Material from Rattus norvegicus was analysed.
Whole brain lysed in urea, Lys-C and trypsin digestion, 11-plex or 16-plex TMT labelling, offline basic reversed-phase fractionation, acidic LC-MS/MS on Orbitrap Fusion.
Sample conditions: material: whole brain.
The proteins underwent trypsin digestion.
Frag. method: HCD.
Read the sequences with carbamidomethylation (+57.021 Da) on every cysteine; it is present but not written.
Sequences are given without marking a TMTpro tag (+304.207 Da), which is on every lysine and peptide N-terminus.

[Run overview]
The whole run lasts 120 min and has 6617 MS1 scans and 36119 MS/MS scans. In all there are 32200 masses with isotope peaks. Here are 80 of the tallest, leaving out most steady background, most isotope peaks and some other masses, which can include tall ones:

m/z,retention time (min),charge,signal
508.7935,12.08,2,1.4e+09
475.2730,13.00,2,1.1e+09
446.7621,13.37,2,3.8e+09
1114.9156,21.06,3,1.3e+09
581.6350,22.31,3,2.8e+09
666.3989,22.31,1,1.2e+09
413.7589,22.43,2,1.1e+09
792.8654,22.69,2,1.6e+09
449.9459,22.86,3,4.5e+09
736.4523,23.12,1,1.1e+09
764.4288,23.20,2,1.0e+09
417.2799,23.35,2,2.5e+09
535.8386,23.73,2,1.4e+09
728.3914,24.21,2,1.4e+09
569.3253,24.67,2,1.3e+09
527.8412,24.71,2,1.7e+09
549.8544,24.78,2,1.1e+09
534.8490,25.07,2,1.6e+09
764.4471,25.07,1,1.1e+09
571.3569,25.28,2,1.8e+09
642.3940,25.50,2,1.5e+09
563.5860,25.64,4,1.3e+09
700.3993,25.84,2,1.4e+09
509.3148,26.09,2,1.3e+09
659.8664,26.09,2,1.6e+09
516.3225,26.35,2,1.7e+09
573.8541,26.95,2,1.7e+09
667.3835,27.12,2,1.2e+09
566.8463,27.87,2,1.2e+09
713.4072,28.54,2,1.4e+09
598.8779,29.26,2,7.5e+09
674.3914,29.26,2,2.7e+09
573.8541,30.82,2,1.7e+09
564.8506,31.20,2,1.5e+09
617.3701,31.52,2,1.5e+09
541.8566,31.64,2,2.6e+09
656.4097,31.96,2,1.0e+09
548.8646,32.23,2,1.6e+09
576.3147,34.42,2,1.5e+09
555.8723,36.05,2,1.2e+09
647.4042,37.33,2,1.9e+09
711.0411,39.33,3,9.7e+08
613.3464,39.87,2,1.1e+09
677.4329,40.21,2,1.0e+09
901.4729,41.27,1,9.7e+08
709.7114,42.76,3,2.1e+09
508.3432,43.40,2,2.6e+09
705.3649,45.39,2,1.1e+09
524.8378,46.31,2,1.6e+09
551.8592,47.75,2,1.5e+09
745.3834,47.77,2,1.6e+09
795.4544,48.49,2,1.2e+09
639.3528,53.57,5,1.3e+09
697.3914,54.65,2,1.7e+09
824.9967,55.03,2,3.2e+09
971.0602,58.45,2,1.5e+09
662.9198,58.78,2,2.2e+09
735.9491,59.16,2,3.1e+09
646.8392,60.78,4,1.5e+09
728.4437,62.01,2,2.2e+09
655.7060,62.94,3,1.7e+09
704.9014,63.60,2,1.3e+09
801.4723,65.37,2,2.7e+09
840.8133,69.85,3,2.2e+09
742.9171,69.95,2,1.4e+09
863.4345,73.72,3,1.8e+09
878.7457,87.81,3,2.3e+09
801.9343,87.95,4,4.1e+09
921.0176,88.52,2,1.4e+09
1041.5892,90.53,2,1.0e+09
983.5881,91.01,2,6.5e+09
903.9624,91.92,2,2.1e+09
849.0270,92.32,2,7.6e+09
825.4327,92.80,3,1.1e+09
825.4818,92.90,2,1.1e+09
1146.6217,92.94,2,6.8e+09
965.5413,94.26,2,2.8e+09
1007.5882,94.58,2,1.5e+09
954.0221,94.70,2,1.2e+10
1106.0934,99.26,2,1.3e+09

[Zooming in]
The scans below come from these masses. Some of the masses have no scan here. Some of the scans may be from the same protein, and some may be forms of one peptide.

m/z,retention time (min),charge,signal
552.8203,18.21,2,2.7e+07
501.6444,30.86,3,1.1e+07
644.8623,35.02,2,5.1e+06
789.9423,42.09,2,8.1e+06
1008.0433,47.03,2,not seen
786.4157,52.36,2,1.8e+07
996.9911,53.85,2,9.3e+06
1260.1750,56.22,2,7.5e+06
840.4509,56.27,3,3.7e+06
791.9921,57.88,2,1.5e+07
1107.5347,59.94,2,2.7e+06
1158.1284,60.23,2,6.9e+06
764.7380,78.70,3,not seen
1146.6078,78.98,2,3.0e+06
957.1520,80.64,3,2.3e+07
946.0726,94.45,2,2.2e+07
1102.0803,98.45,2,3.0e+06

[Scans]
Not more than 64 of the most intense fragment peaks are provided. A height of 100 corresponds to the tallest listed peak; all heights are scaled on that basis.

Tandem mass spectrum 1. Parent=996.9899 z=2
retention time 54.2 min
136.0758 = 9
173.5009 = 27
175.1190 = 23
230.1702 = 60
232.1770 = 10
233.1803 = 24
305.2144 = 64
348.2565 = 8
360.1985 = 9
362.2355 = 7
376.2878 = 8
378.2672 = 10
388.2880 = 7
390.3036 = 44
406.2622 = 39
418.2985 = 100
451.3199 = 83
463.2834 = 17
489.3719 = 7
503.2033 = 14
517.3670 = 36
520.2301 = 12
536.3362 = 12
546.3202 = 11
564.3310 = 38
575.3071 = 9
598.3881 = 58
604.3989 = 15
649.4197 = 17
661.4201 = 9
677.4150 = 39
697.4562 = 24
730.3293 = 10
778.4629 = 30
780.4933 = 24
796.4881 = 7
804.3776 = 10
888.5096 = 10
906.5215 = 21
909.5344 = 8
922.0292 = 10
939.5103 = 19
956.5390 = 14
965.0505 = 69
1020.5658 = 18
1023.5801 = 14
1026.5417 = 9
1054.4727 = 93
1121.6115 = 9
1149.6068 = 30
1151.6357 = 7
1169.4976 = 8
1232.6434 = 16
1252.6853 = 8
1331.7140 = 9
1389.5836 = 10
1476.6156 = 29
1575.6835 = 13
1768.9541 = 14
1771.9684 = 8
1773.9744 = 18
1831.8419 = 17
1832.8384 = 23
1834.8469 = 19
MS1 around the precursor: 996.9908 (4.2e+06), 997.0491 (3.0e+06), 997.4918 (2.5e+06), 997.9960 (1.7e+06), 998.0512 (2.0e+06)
Proposed peptide: LVSGYDSYGNICGQR - 99%
Source protein: Choline transporter-like protein 1 (Slc44a1, Q8VII6)
Peak labels: b1 418.2985, y9 1054.4727, cleaved tag 305.2144, a1 390.3036, b2 517.3670, y13 1476.6156, y1 175.1190, b6 939.5103, b3 604.3989, y4-NH3 503.2033, y14 1575.6835, y4 520.2301, y12 1389.5836, y7 804.3776, y6-NH3 730.3293, y3 360.1985, Imm-Y 136.0758, b4 661.4201, b7 1026.5417, y10 1169.4976, a2 489.3719
Apparently also in the isolation window: TGTLTQNEM(ox)VFK (2+), giving y1 451.3199, b2 463.2834, b3 564.3310, y2 598.3881, b4 677.4150, y3 697.4562, b5 778.4629, b6 906.5215, b7 1020.5658, b8 1149.6068

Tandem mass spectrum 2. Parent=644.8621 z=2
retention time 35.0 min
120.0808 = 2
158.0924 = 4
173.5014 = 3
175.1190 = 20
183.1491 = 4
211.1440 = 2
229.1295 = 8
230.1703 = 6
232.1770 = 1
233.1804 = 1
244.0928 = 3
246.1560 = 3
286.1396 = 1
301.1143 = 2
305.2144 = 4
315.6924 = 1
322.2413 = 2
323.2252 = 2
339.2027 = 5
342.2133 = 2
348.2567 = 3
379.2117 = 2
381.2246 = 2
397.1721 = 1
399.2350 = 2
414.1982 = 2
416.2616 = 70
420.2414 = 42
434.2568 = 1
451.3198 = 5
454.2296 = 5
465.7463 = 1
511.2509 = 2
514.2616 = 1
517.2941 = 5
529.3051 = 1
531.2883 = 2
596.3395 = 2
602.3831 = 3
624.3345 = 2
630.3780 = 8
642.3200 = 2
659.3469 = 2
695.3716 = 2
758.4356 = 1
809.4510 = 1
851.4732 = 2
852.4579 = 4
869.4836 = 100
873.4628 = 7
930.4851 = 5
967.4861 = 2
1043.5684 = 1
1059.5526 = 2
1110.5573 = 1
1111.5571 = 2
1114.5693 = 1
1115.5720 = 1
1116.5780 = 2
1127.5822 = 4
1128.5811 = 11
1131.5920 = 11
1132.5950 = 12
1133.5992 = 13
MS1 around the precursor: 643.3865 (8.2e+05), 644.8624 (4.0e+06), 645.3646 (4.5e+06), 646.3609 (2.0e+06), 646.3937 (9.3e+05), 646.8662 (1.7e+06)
Proposed peptide: DPIQDGLAR - 99%
Source protein: RCG56853, isoform CRA_a (Slc25a53, A6KNU8)
Peak labels: y8 869.4836, y4 416.2616, b1 420.2414, y1 175.1190, b3 630.3780, y2-NH3 229.1295, b5 873.4628, b2 517.2941, int PIQ 339.2027, b6 930.4851, int PIQD 454.2296, y1-NH3 158.0924, y8-NH3 852.4579, cleaved tag 305.2144, int PI-CO 183.1491, a3 602.3831, y2 246.1560, int QD 244.0928, y4-NH3 399.2350, y5 531.2883, y8-H2O 851.4732, int PI 211.1440, int QDG 301.1143, int PIQDGL 624.3345, y6 659.3469, int PIQDG 511.2509, y6-NH3 642.3200, int IQDG 414.1982, y3-NH3 342.2133, y5-NH3 514.2616, b7 1043.5684, b4 758.4356, int DGL 286.1396

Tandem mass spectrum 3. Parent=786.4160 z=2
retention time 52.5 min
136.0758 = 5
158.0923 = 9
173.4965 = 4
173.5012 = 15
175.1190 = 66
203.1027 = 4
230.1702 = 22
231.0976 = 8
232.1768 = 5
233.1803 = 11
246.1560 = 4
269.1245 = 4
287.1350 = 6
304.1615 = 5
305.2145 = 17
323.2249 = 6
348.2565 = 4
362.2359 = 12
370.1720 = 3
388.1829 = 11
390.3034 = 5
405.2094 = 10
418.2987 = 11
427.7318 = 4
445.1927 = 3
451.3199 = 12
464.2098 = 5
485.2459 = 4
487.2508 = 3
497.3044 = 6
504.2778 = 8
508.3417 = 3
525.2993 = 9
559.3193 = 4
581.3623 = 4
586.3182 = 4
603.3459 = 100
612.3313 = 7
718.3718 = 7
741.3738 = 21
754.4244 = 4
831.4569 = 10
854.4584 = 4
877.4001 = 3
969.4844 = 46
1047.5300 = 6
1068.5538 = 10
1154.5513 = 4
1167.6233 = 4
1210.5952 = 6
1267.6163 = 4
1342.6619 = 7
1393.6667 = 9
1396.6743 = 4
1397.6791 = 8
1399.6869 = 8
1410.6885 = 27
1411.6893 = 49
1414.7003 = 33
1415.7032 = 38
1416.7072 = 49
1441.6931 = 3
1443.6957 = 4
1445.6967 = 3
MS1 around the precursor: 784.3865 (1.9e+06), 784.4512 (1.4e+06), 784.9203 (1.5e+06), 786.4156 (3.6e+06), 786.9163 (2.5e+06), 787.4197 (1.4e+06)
Proposed peptide: GYSELDVVTER - 99%
Source protein: Spermatogenesis-associated protein 2 (Spata2, Q66HP6)
Peak labels: y5 603.3459, y1 175.1190, b6 969.4844, b4 741.3738, cleaved tag 305.2145, b1 362.2359, y3-NH3 388.1829, y7 831.4569, b7 1068.5538, y3 405.2094, b2 525.2993, y1-NH3 158.0923, y4 504.2778, int TE 231.0976, y6 718.3718, b3 612.3313, y9 1047.5300, y10 1210.5952, a2 497.3044, y2-NH3 287.1350, y2 304.1615, Imm-Y 136.0758, b8 1167.6233, int TE-CO 203.1027, b5 854.4584, y5-NH3 586.3182, int SELD 445.1927, y4-NH3 487.2508

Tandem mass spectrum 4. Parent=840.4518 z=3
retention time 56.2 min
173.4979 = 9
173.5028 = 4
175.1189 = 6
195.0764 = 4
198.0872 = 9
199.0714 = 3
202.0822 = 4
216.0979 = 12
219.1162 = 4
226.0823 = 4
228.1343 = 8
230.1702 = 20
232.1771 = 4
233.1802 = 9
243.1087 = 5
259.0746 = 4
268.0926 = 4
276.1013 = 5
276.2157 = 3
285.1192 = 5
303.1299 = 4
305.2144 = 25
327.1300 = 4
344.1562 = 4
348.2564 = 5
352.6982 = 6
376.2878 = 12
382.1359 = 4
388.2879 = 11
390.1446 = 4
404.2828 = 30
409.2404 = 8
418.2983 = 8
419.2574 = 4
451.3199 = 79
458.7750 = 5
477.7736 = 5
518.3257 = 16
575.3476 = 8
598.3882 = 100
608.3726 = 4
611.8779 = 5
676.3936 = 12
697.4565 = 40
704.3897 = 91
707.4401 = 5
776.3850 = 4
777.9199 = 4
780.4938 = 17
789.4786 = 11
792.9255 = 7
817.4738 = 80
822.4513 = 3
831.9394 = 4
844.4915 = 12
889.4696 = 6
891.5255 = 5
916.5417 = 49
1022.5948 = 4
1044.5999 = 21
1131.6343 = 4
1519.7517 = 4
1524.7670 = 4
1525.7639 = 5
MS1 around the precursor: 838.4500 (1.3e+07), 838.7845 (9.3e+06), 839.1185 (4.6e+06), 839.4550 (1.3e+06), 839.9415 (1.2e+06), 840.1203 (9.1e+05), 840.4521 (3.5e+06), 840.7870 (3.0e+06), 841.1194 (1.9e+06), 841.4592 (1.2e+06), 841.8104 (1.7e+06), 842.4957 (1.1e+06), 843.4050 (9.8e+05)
Proposed peptide: VNGEIVQSSNTNQM(ox)VFK - 99%
Source protein: Oxaloacetate tautomerase Fahd2a, mitochondrial (Fahd2a, B2RYW9)
Peak labels: y2 598.3882, b4 704.3897, b5 817.4738, y1 451.3199, b6 916.5417, y3 697.4565, b1 404.2828, cleaved tag 305.2144, b7 1044.5999, y4-CH4SO 780.4938, b2 518.3257, a4 676.3936, int QS 216.0979, y4 844.4915, a1 376.2878, a5 789.4786, int QS-H2O 198.0872, int VQ 228.1343, b3 575.3476, int QM(ox) 276.1013, int NQ 243.1087, int QSS-H2O 285.1192, int NQM(ox) 390.1446, y6-CH4SO 1022.5948, b8 1131.6343, int QSS 303.1299, int TNQ 344.1562, int SN 202.0822

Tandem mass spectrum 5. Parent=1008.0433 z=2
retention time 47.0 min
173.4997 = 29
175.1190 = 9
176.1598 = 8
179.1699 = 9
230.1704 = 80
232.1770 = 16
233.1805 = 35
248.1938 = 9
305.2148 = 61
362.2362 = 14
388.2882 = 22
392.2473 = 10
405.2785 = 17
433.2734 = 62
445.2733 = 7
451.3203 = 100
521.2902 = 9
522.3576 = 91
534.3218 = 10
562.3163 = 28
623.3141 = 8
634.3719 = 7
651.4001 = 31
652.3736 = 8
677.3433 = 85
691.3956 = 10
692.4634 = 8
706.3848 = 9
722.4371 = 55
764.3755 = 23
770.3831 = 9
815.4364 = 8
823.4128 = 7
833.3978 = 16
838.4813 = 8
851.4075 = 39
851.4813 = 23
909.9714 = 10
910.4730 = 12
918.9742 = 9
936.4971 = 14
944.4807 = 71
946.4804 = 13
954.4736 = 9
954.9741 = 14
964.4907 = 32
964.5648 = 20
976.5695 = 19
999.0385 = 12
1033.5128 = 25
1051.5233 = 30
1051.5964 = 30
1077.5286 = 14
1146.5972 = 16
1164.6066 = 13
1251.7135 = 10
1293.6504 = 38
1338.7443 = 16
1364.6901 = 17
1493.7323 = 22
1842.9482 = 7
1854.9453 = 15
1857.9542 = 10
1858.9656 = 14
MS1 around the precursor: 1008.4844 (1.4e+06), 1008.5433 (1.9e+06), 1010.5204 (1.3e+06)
Proposed peptide: QEDSSLSLEAEAK - 99%
Source protein: Upstream-binding protein 1 (Ubp1, A0A8I6GFC7)
Peak labels: y1 451.3203, y2 522.3576, b3 677.3433, b1 433.2734, cleaved tag 305.2148, y4 722.4371, b5 851.4075, b9 1293.6504, b6 964.4907, y3 651.4001, y7 1051.5964, b7 1051.5233, b2 562.3163, b7-H2O 1033.5128, y5 851.4813, b4 764.3755, b11 1493.7323, y6 964.5648, a1 405.2785, b10 1364.6901, b8-H2O 1146.5972, b5-H2O 833.3978, y10 1338.7443, a6 936.4971, b6-H2O 946.4804, b8 1164.6066, p-H2O^2+ 999.0385, y9 1251.7135, a2 534.3218, y3-NH3 634.3719, a5 823.4128

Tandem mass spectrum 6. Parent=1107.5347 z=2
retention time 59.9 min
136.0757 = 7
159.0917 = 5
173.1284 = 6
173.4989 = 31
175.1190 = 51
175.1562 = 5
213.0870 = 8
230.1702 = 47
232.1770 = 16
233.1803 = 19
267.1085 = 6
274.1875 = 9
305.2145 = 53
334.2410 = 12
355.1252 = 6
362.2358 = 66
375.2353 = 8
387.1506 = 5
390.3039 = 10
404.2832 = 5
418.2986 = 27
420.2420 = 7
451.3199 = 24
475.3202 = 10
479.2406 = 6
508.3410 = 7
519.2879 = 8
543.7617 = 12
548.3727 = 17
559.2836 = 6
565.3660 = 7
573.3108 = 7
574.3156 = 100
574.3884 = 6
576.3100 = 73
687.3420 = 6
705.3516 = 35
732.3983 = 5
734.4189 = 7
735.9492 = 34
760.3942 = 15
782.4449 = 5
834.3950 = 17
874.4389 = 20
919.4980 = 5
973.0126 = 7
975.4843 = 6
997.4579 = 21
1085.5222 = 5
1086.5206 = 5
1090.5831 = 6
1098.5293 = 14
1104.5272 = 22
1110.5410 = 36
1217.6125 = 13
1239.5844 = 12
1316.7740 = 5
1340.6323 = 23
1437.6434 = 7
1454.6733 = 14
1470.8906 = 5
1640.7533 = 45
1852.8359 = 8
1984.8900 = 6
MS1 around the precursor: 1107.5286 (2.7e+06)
Proposed peptide: GPDWNTELYEEGGSTVR - 99%
Source protein: Phosphorylase b kinase regulatory subunit (Phka1, A0A096MJF7)
Peak labels: b3 574.3156, y6 576.3100, b1 362.2358, cleaved tag 305.2145, y1 175.1190, y14 1640.7533, y10 1110.5410, y7 705.3516, y12 1340.6323, b7 1104.5272, y9 997.4579, b5 874.4389, y8 834.3950, b4 760.3942, y13 1454.6733, p-H2O^2+ 1098.5293, b8 1217.6125, y11 1239.5844, a1 334.2410, y2 274.1875, y3 375.2353, int PD 213.0870, y16 1852.8359, y5 519.2879, Imm-Y 136.0757, y13-NH3 1437.6434, b6 975.4843, y6-NH3 559.2836, y7-H2O 687.3420, b7-H2O 1086.5206, a4 732.3983, Imm-W 159.0917

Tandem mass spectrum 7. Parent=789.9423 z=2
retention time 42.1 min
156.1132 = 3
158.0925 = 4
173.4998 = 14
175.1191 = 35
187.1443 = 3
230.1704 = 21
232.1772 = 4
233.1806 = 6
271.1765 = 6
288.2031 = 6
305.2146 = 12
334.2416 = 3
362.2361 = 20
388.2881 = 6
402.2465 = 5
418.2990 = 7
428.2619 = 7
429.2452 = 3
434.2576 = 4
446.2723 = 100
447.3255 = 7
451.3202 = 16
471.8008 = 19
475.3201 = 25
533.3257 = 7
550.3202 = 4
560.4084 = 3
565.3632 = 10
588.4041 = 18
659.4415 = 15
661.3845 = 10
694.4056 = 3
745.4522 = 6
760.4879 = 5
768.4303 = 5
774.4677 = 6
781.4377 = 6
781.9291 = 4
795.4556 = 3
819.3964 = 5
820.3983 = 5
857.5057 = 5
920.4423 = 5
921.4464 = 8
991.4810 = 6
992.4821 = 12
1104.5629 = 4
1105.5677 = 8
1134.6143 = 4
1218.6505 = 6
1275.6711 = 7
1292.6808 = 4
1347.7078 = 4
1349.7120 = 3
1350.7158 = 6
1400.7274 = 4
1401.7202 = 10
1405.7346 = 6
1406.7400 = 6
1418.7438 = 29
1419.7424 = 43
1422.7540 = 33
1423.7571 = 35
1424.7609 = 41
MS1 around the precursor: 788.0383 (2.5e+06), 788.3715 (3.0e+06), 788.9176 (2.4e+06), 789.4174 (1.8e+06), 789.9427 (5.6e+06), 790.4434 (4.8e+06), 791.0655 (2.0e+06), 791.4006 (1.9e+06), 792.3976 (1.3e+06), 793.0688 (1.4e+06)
Proposed peptide: GLLATSGNDGTIR - 99%
Source protein: HECT and RLD domain containing E3 ubiquitin protein ligase family member 1 (Herc1, A0A0G2JTT6)
Peak labels: y4 446.2723, y1 175.1191, b2 475.3201, b1 362.2361, b3 588.4041, b4 659.4415, cleaved tag 305.2146, y4-H2O 428.2619, a2 447.3255, y2 288.2031, y10 991.4810, y2-NH3 271.1765, b5 760.4879, y8 M+1 820.3983, y8 819.3964, y9 920.4423, y11 1104.5629, y1-NH3 158.0925, a3 560.4084, a1 334.2416, y4-NH3 429.2452

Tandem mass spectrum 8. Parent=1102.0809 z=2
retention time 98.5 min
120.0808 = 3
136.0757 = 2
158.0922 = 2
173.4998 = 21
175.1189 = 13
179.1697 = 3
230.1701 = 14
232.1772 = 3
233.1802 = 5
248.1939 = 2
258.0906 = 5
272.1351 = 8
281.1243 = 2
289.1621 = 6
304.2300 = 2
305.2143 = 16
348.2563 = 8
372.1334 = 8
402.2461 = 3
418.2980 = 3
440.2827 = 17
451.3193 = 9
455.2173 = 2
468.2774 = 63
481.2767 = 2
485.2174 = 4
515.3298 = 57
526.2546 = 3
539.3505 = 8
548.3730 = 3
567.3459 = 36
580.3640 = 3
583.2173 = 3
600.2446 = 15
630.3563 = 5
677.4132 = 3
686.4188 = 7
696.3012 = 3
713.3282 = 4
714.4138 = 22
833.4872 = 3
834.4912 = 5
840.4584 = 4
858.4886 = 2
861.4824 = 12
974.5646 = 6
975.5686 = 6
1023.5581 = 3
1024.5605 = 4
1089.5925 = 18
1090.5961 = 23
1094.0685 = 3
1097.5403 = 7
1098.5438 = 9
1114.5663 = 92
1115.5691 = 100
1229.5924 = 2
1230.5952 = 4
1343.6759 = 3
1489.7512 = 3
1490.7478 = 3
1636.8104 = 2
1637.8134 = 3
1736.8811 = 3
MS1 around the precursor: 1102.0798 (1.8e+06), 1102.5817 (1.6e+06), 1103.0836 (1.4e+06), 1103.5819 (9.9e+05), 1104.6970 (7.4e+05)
Proposed peptide: YVFFLDPCNLDLINR - 99%
Source protein: Choline transporter-like protein 1 (Slc44a1, Q8VII6)
Peak labels: y9 M+1 1115.5691, y9 1114.5663, b1 468.2774, y4 515.3298, b2 567.3459, b6 M+1 1090.5961, b3 714.4138, b6 1089.5925, a1 440.2827, cleaved tag 305.2143, int PCNLD 600.2446, y1 175.1189, b4 861.4824, y9-NH3 M+1 1098.5438, y2-NH3 272.1351, a2 539.3505, int PCN 372.1334, y9-NH3 1097.5403, a3 686.4188, b5 M+1 975.5686, y2 289.1621, b5 974.5646, int PC 258.0906, y5 630.3563, int PCNL 485.2174, int PCNLDL 713.3282, y7-NH3 840.4584, a4 833.4872, Imm-F 120.0808, y13 M+1 1637.8134, y12 M+1 1490.7478, y12 1489.7512, y3 402.2461, y13 1636.8104, y1-NH3 158.0922, y10 1229.5924, Imm-Y 136.0757

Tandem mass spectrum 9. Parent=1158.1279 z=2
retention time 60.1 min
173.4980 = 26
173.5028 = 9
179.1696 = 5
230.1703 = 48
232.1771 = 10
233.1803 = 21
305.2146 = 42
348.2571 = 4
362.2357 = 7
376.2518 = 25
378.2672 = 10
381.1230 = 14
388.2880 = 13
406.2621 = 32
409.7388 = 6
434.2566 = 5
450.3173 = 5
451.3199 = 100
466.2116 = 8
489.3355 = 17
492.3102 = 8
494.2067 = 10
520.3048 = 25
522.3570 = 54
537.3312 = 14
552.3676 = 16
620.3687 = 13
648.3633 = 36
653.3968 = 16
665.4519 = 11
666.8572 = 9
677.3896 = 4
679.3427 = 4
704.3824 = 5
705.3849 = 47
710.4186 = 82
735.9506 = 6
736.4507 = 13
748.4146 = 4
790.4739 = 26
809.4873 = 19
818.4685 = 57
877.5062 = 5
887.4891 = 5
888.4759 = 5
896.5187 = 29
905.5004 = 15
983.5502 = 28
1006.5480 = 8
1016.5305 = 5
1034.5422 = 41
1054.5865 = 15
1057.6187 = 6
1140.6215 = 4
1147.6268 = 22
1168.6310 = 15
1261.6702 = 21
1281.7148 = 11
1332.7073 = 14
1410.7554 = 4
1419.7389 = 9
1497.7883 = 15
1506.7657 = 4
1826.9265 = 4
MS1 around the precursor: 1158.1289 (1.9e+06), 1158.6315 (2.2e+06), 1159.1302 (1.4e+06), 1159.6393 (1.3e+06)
Proposed peptide: TNQGISELNASSVGMAK - 99%
Source protein: Phosphorylase b kinase regulatory subunit (Phka1, A0A096MJF7)
Peak labels: y1 451.3199, y4 710.4186, b5 818.4685, y2 522.3570, b4 705.3849, cleaved tag 305.2146, b7 1034.5422, b3 648.3633, b1 406.2621, y6 896.5187, y7 983.5502, a5 790.4739, b2 520.3048, b8 1147.6268, b9 1261.6702, y5 809.4873, y3 653.3968, y9 1168.6310, b6 905.5004, y12 1497.7883, y8 1054.5865, b10 1332.7073, a3 620.3687, y10 1281.7148, a1 378.2672, b11 1419.7389, a2 492.3102, a7 1006.5480, b7-H2O 1016.5305, b6-NH3 888.4759, b6-H2O 887.4891, a6 877.5062, a4 677.3896, y11 1410.7554, b12 1506.7657

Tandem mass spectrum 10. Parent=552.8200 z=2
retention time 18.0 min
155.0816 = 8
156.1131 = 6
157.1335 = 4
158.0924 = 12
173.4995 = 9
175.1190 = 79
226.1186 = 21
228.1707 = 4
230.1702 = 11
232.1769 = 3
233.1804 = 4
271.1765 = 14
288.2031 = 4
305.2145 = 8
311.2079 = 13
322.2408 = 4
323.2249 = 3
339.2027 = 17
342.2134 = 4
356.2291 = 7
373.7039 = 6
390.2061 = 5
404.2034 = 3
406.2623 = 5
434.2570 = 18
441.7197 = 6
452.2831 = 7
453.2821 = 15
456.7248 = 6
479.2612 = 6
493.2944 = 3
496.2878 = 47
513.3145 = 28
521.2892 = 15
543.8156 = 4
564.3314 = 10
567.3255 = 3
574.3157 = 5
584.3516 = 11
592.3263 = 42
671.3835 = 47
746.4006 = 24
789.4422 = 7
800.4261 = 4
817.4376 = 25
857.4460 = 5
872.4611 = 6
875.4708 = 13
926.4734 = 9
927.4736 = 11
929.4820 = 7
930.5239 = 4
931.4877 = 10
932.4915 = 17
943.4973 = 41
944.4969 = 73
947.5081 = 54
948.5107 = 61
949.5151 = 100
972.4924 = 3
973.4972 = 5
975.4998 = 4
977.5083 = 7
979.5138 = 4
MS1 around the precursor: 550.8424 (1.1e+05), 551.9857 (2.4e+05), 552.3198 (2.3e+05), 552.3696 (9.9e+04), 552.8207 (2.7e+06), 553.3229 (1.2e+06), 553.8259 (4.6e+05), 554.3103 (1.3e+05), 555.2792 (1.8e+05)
Proposed peptide: ESAPGALR - 99%
Source protein: Glutathione hydrolase 7 (Ggt7, Q99MZ4)
Peak labels: y1 175.1190, y7 671.3835, y5-NH3 496.2878, b3 592.3263, y5 513.3145, b6 817.4376, b5 746.4006, int APG 226.1186, b1 434.2570, int PGAL 339.2027, b2 521.2892, y2-NH3 271.1765, y1-NH3 158.0924, y6 584.3516, a3 564.3314, cleaved tag 305.2145, a6 789.4422, b3-H2O 574.3157, a1 406.2623, y2 288.2031, y3-NH3 342.2134, p-H2O^2+ 543.8156, b7 930.5239, a2 493.2944, y6-NH3 567.3255

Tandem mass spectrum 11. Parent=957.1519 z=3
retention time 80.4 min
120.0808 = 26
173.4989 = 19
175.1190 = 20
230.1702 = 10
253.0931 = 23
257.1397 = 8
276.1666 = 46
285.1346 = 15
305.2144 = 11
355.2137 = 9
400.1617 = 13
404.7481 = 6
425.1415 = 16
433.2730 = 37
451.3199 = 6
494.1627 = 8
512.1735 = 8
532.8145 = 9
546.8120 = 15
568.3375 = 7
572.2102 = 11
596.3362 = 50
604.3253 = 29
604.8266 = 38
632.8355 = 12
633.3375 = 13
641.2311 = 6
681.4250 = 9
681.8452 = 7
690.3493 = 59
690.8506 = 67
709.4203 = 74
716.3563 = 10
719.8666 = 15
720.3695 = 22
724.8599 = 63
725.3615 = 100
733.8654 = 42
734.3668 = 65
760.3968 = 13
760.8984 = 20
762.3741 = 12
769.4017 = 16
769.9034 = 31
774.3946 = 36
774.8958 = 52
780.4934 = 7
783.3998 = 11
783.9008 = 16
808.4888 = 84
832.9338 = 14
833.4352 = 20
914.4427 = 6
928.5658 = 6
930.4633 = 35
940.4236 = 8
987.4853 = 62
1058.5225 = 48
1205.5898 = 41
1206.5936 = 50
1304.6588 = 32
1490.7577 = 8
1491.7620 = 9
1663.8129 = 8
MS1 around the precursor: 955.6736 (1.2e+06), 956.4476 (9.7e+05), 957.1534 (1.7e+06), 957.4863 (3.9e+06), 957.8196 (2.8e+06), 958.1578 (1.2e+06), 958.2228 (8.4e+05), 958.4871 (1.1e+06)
Proposed peptide: QYLVFHDGDSVVFAGPAGNSVETR - 99%
Source protein: Acylamino-acid-releasing enzyme (Apeh, P13676)
Peak labels: b10-H2O^2+ M+1 725.3615, b4 808.4888, b3 709.4203, b9^2+ M+1 690.8506, b10^2+ M+1 734.3668, b10-H2O^2+ 724.8599, y10 987.4853, b9^2+ 690.3493, b11-H2O^2+ M+1 774.8958, b2 596.3362, y12 M+1 1206.5936, y11 1058.5225, y2 276.1666, b10^2+ 733.8654, y12 1205.5898, b7^2+ M+1 604.8266, b1 433.2730, b11-H2O^2+ 774.3946, y9 930.4633, y13 1304.6588, b7^2+ 604.3253, Imm-F 120.0808, int HD 253.0931, b12^2+ M+1 833.4352, y1 175.1190, int HDGD 425.1415, b11^2+ M+1 783.9008, int FH 285.1346, b6^2+ 546.8120, b12^2+ 832.9338, int FHD 400.1617, b8^2+ M+1 633.3375, b8^2+ 632.8355, y7 762.3741, b11^2+ 783.3998, cleaved tag 305.2144, a3 681.4250, y15 M+1 1491.7620, y15 1490.7577, int FH-CO 257.1397, a4 780.4934, a2 568.3375

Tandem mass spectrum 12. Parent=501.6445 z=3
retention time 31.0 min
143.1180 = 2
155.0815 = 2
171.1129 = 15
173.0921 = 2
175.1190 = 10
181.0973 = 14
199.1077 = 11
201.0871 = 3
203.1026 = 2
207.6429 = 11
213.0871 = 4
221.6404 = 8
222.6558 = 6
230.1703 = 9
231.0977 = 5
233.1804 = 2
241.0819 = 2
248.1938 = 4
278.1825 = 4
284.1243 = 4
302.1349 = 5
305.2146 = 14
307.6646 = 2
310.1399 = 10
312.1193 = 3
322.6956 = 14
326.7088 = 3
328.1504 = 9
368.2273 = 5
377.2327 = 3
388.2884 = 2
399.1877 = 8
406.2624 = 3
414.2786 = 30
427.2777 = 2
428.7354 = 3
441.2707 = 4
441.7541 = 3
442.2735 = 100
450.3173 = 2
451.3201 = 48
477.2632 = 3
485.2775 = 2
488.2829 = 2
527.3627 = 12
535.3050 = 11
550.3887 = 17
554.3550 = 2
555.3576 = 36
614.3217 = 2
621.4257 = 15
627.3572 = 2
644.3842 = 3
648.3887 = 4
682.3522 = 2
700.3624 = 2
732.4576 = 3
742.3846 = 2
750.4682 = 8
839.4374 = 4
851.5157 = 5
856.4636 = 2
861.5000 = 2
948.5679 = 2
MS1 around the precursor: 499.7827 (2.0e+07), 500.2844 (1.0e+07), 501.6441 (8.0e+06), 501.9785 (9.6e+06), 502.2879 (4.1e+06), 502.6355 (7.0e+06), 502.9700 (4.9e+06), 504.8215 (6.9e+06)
Proposed peptide: HIPTEAVK - 99%
Source protein: Ribokinase (Rbks, A6HA35)
Peak labels: b1 442.2735, y1 451.3201, b2 555.3576, a1 414.2786, y2 550.3887, int AV 171.1129, y3 621.4257, int PT-H2O 181.0973, cleaved tag 305.2146, a2 527.3627, int PT 199.1077, int PTE-H2O 310.1399, int PTE 328.1504, int PTEA 399.1877, y4 750.4682, b1^2+ 221.6404, int TEA 302.1349, b4-H2O^2+ 368.2273, int TE 231.0977, y5 851.5157, b2^2+ 278.1825, int TE-H2O 213.0871, int TEA-H2O 284.1243, int EA 201.0871, b5^2+ 441.7541, b3^2+ 326.7088, y4-H2O 732.4576, b4^2+ 377.2327, int TE-CO 203.1026, int AV-CO 143.1180, y6 948.5679, int EA-CO 173.0921

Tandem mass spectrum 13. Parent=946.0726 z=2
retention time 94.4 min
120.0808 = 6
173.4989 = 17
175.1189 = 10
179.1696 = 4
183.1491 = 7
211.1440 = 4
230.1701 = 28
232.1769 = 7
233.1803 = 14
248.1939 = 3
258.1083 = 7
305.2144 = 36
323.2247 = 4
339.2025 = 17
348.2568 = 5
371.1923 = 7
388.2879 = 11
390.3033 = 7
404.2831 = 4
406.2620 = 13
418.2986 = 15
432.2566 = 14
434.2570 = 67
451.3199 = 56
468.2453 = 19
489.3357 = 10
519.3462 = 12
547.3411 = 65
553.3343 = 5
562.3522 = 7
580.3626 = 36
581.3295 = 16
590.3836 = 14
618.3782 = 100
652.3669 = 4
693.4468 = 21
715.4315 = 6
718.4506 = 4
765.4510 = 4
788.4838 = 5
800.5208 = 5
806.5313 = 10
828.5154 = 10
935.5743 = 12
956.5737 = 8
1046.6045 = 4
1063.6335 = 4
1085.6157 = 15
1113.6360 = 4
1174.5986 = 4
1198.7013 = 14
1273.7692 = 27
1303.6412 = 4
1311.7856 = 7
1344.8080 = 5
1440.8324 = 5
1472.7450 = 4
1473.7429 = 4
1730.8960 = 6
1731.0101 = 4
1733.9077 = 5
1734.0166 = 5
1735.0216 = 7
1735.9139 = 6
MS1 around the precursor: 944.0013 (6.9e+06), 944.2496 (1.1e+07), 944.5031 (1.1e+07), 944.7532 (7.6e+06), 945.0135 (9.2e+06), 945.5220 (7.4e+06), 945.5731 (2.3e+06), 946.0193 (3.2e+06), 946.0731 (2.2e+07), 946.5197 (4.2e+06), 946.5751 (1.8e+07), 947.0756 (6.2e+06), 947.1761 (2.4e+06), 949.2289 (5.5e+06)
Proposed peptide: ELAPLQELIEK - 99%
Source protein: MOB kinase activator 1A (Mob1a, Q3T1J9)
Peak labels: b3 618.3782, b1 434.2570, b2 547.3411, y1 451.3199, y2 580.3626, cleaved tag 305.2144, y8 1273.7692, y3 693.4468, int PLQE 468.2453, int PLQ 339.2025, int PLQEL 581.3295, b7 1085.6157, b8 1198.7013, a3 590.3836, a1 406.2620, a2 519.3462, y5 935.5743, b5 828.5154, y4 806.5313, b6 956.5737, int LQE 371.1923, b9 1311.7856, y2-H2O 562.3522, int QE 258.1083, int PL-CO 183.1491, b4 715.4315, y9 1344.8080, a5 800.5208, b10 1440.8324, y6 1063.6335, int PL 211.1440, y6-NH3 1046.6045

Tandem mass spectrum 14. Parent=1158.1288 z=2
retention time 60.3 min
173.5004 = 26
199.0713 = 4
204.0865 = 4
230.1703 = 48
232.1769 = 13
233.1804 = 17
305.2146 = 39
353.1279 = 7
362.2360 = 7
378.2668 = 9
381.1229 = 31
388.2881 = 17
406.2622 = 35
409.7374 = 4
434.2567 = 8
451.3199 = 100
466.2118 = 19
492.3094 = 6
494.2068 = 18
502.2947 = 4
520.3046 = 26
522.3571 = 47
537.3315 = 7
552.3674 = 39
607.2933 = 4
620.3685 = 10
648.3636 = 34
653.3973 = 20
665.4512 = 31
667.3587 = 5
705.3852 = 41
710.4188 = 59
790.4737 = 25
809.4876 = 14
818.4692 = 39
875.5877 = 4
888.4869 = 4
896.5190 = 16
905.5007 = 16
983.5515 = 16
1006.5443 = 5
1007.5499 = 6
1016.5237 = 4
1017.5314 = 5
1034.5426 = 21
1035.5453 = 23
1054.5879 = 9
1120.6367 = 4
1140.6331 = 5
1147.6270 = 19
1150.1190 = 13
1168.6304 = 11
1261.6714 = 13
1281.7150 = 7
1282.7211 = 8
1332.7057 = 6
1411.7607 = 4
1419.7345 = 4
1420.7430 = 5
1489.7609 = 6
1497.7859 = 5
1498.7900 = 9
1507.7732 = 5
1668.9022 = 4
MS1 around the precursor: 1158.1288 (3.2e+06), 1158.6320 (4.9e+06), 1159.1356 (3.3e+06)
Same precursor as scan 9 and at about the same time. Recurring here: that scan's y4, y5, y6, y7, y8, y9, y10 and y12.
Proposed peptide: TNQGISELNASSVGMAK - 99%
Source protein: Phosphorylase b kinase regulatory subunit (Phka1, A0A096MJF7)
Peak labels: y1 451.3199, y4 710.4188, y2 522.3571, b4 705.3852, b5 818.4692, cleaved tag 305.2146, b1 406.2622, b3 648.3636, b2 520.3046, a5 790.4737, b7 M+1 1035.5453, b7 1034.5426, y3 653.3973, b8 1147.6270, y7 983.5515, b6 905.5007, y6 896.5190, y5 809.4876, b9 1261.6714, y9 1168.6304, a3 620.3685, a1 378.2668, y12 M+1 1498.7900, y8 1054.5879, y10 M+1 1282.7211, y10 1281.7150, b10 1332.7057, a7 M+1 1007.5499, a2 492.3094, a7 1006.5443, y12 1497.7859, b7-H2O M+1 1017.5314, b11 M+1 1420.7430, b7-H2O 1016.5237, b2-H2O 502.2947, b11 1419.7345

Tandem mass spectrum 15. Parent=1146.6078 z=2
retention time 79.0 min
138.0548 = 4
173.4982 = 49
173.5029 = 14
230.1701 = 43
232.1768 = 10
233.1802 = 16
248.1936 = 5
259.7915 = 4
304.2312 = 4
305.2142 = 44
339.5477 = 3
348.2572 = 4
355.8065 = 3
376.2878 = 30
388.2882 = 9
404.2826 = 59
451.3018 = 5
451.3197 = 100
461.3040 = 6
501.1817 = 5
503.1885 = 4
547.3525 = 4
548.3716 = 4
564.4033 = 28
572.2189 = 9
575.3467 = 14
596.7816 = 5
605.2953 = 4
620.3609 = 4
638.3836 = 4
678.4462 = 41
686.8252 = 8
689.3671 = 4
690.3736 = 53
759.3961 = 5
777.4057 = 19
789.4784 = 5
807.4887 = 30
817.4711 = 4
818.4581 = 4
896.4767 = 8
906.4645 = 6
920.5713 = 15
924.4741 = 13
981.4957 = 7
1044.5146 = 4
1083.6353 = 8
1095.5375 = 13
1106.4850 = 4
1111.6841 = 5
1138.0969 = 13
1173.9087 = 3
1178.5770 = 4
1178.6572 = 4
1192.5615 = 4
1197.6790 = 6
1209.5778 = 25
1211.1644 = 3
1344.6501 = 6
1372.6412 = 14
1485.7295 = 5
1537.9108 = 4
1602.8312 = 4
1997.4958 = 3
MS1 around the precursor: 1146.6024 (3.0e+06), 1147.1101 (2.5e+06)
Proposed peptide: VGNDSFGNNYIENLK - 99%
Source protein: Ribokinase (Rbks, A6HA35)
Peak labels: y1 451.3197, b1 404.2826, b4 690.3736, cleaved tag 305.2142, y3 678.4462, a1 376.2878, y4 807.4887, y2 564.4033, b9 1209.5778, b5 777.4057, y5 920.5713, b10 1372.6412, b3 575.3467, b6 924.4741, b8 1095.5375, p-NH3^2+ 1138.0969, y6 1083.6353, a6 896.4767, b7 981.4957, y7 1197.6790, b6-H2O 906.4645, b2 461.3040, a10 1344.6501, y4-H2O 789.4784, b11 1485.7295, b5-H2O 759.3961, b9-NH3 1192.5615, y11 1602.8312, a3 547.3525

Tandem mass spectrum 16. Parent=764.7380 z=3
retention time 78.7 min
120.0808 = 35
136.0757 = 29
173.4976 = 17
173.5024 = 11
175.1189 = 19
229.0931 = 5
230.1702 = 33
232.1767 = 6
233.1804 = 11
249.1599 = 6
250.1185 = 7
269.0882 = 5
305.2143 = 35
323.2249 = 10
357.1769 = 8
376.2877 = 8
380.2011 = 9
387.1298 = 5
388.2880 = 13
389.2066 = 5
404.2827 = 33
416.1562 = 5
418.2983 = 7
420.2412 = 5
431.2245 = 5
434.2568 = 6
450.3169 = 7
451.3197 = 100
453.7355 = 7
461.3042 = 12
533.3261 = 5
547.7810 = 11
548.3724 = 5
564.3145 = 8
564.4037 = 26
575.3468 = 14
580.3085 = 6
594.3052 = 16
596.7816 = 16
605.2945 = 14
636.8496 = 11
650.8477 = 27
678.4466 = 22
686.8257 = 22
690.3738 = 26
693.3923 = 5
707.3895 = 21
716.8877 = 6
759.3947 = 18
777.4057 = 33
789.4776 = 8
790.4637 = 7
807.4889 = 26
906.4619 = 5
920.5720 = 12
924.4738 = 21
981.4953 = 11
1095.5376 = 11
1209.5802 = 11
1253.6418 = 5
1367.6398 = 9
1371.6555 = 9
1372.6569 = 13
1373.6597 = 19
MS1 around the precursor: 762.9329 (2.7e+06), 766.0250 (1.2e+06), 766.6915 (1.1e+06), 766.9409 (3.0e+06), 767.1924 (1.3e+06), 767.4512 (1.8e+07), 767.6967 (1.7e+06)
The same neutral mass as scan 15, at another charge and at about the same time. The peaks in common include that scan's b8, b9, b10, y1, y2, y3, y4 and y5.
Proposed peptide: VGNDSFGNNYIENLK - 99%
Source protein: Ribokinase (Rbks, A6HA35)
Peak labels: y1 451.3197, cleaved tag 305.2143, Imm-F 120.0808, b5 777.4057, b1 404.2827, Imm-Y 136.0757, b4 690.3738, y4 807.4889, y2 564.4037, y3 678.4466, b6 924.4738, b10 M+1 1373.6597, b5-H2O 759.3947, b3 575.3468, b10 1372.6569, y5 920.5720, b2 461.3042, b9 1209.5802, b7 981.4953, b8 1095.5376, int IEN 357.1769, a1 376.2877, y4-H2O 789.4776, y4-NH3 790.4637, int NN 229.0931, b6-H2O 906.4619

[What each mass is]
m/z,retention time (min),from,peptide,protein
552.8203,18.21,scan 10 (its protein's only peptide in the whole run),ESAPGALR,Ggt7 (rests on one peptide)
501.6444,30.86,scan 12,HIPTEAVK,Rbks
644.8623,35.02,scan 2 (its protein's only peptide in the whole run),DPIQDGLAR,Slc25a53 (rests on one peptide)
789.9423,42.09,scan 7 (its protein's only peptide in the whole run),GLLATSGNDGTIR,Herc1 (rests on one peptide)
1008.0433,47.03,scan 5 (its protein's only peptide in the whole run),QEDSSLSLEAEAK,Ubp1 (rests on one peptide)
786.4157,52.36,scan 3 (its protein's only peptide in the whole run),GYSELDVVTER,Spata2 (rests on one peptide)
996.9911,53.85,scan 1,LVSGYDSYGNICGQR,Slc44a1
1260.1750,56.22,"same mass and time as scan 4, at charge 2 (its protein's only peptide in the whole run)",VNGEIVQSSNTNQM(ox)VFK,Fahd2a (rests on one peptide)
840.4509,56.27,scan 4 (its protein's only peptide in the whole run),VNGEIVQSSNTNQM(ox)VFK,Fahd2a (rests on one peptide)
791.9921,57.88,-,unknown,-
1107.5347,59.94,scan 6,GPDWNTELYEEGGSTVR,Phka1
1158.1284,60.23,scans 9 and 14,TNQGISELNASSVGMAK,Phka1
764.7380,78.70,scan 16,VGNDSFGNNYIENLK,Rbks
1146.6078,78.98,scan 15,VGNDSFGNNYIENLK,Rbks
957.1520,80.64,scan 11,QYLVFHDGDSVVFAGPAGNSVETR,Apeh
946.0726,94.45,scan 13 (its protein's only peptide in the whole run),ELAPLQELIEK,Mob1a (rests on one peptide)
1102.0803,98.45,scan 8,YVFFLDPCNLDLINR,Slc44a1

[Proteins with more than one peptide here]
- Scans 1 and 8: 2 peptides of Choline transporter-like protein 1 (Slc44a1, Q8VII6). These scans cover residues 57-71 and 90-104 of its 656 residues.
- Scans 6, 9 and 14: 2 peptides of Phosphorylase b kinase regulatory subunit (Phka1, A0A096MJF7). These scans cover residues 190-206 and 792-808 of its 1241 residues.
- Scans 12, 15 and 16: 2 peptides of Ribokinase (Rbks, A6HA35). These scans cover residues 76-90 and 254-261 of its 323 residues.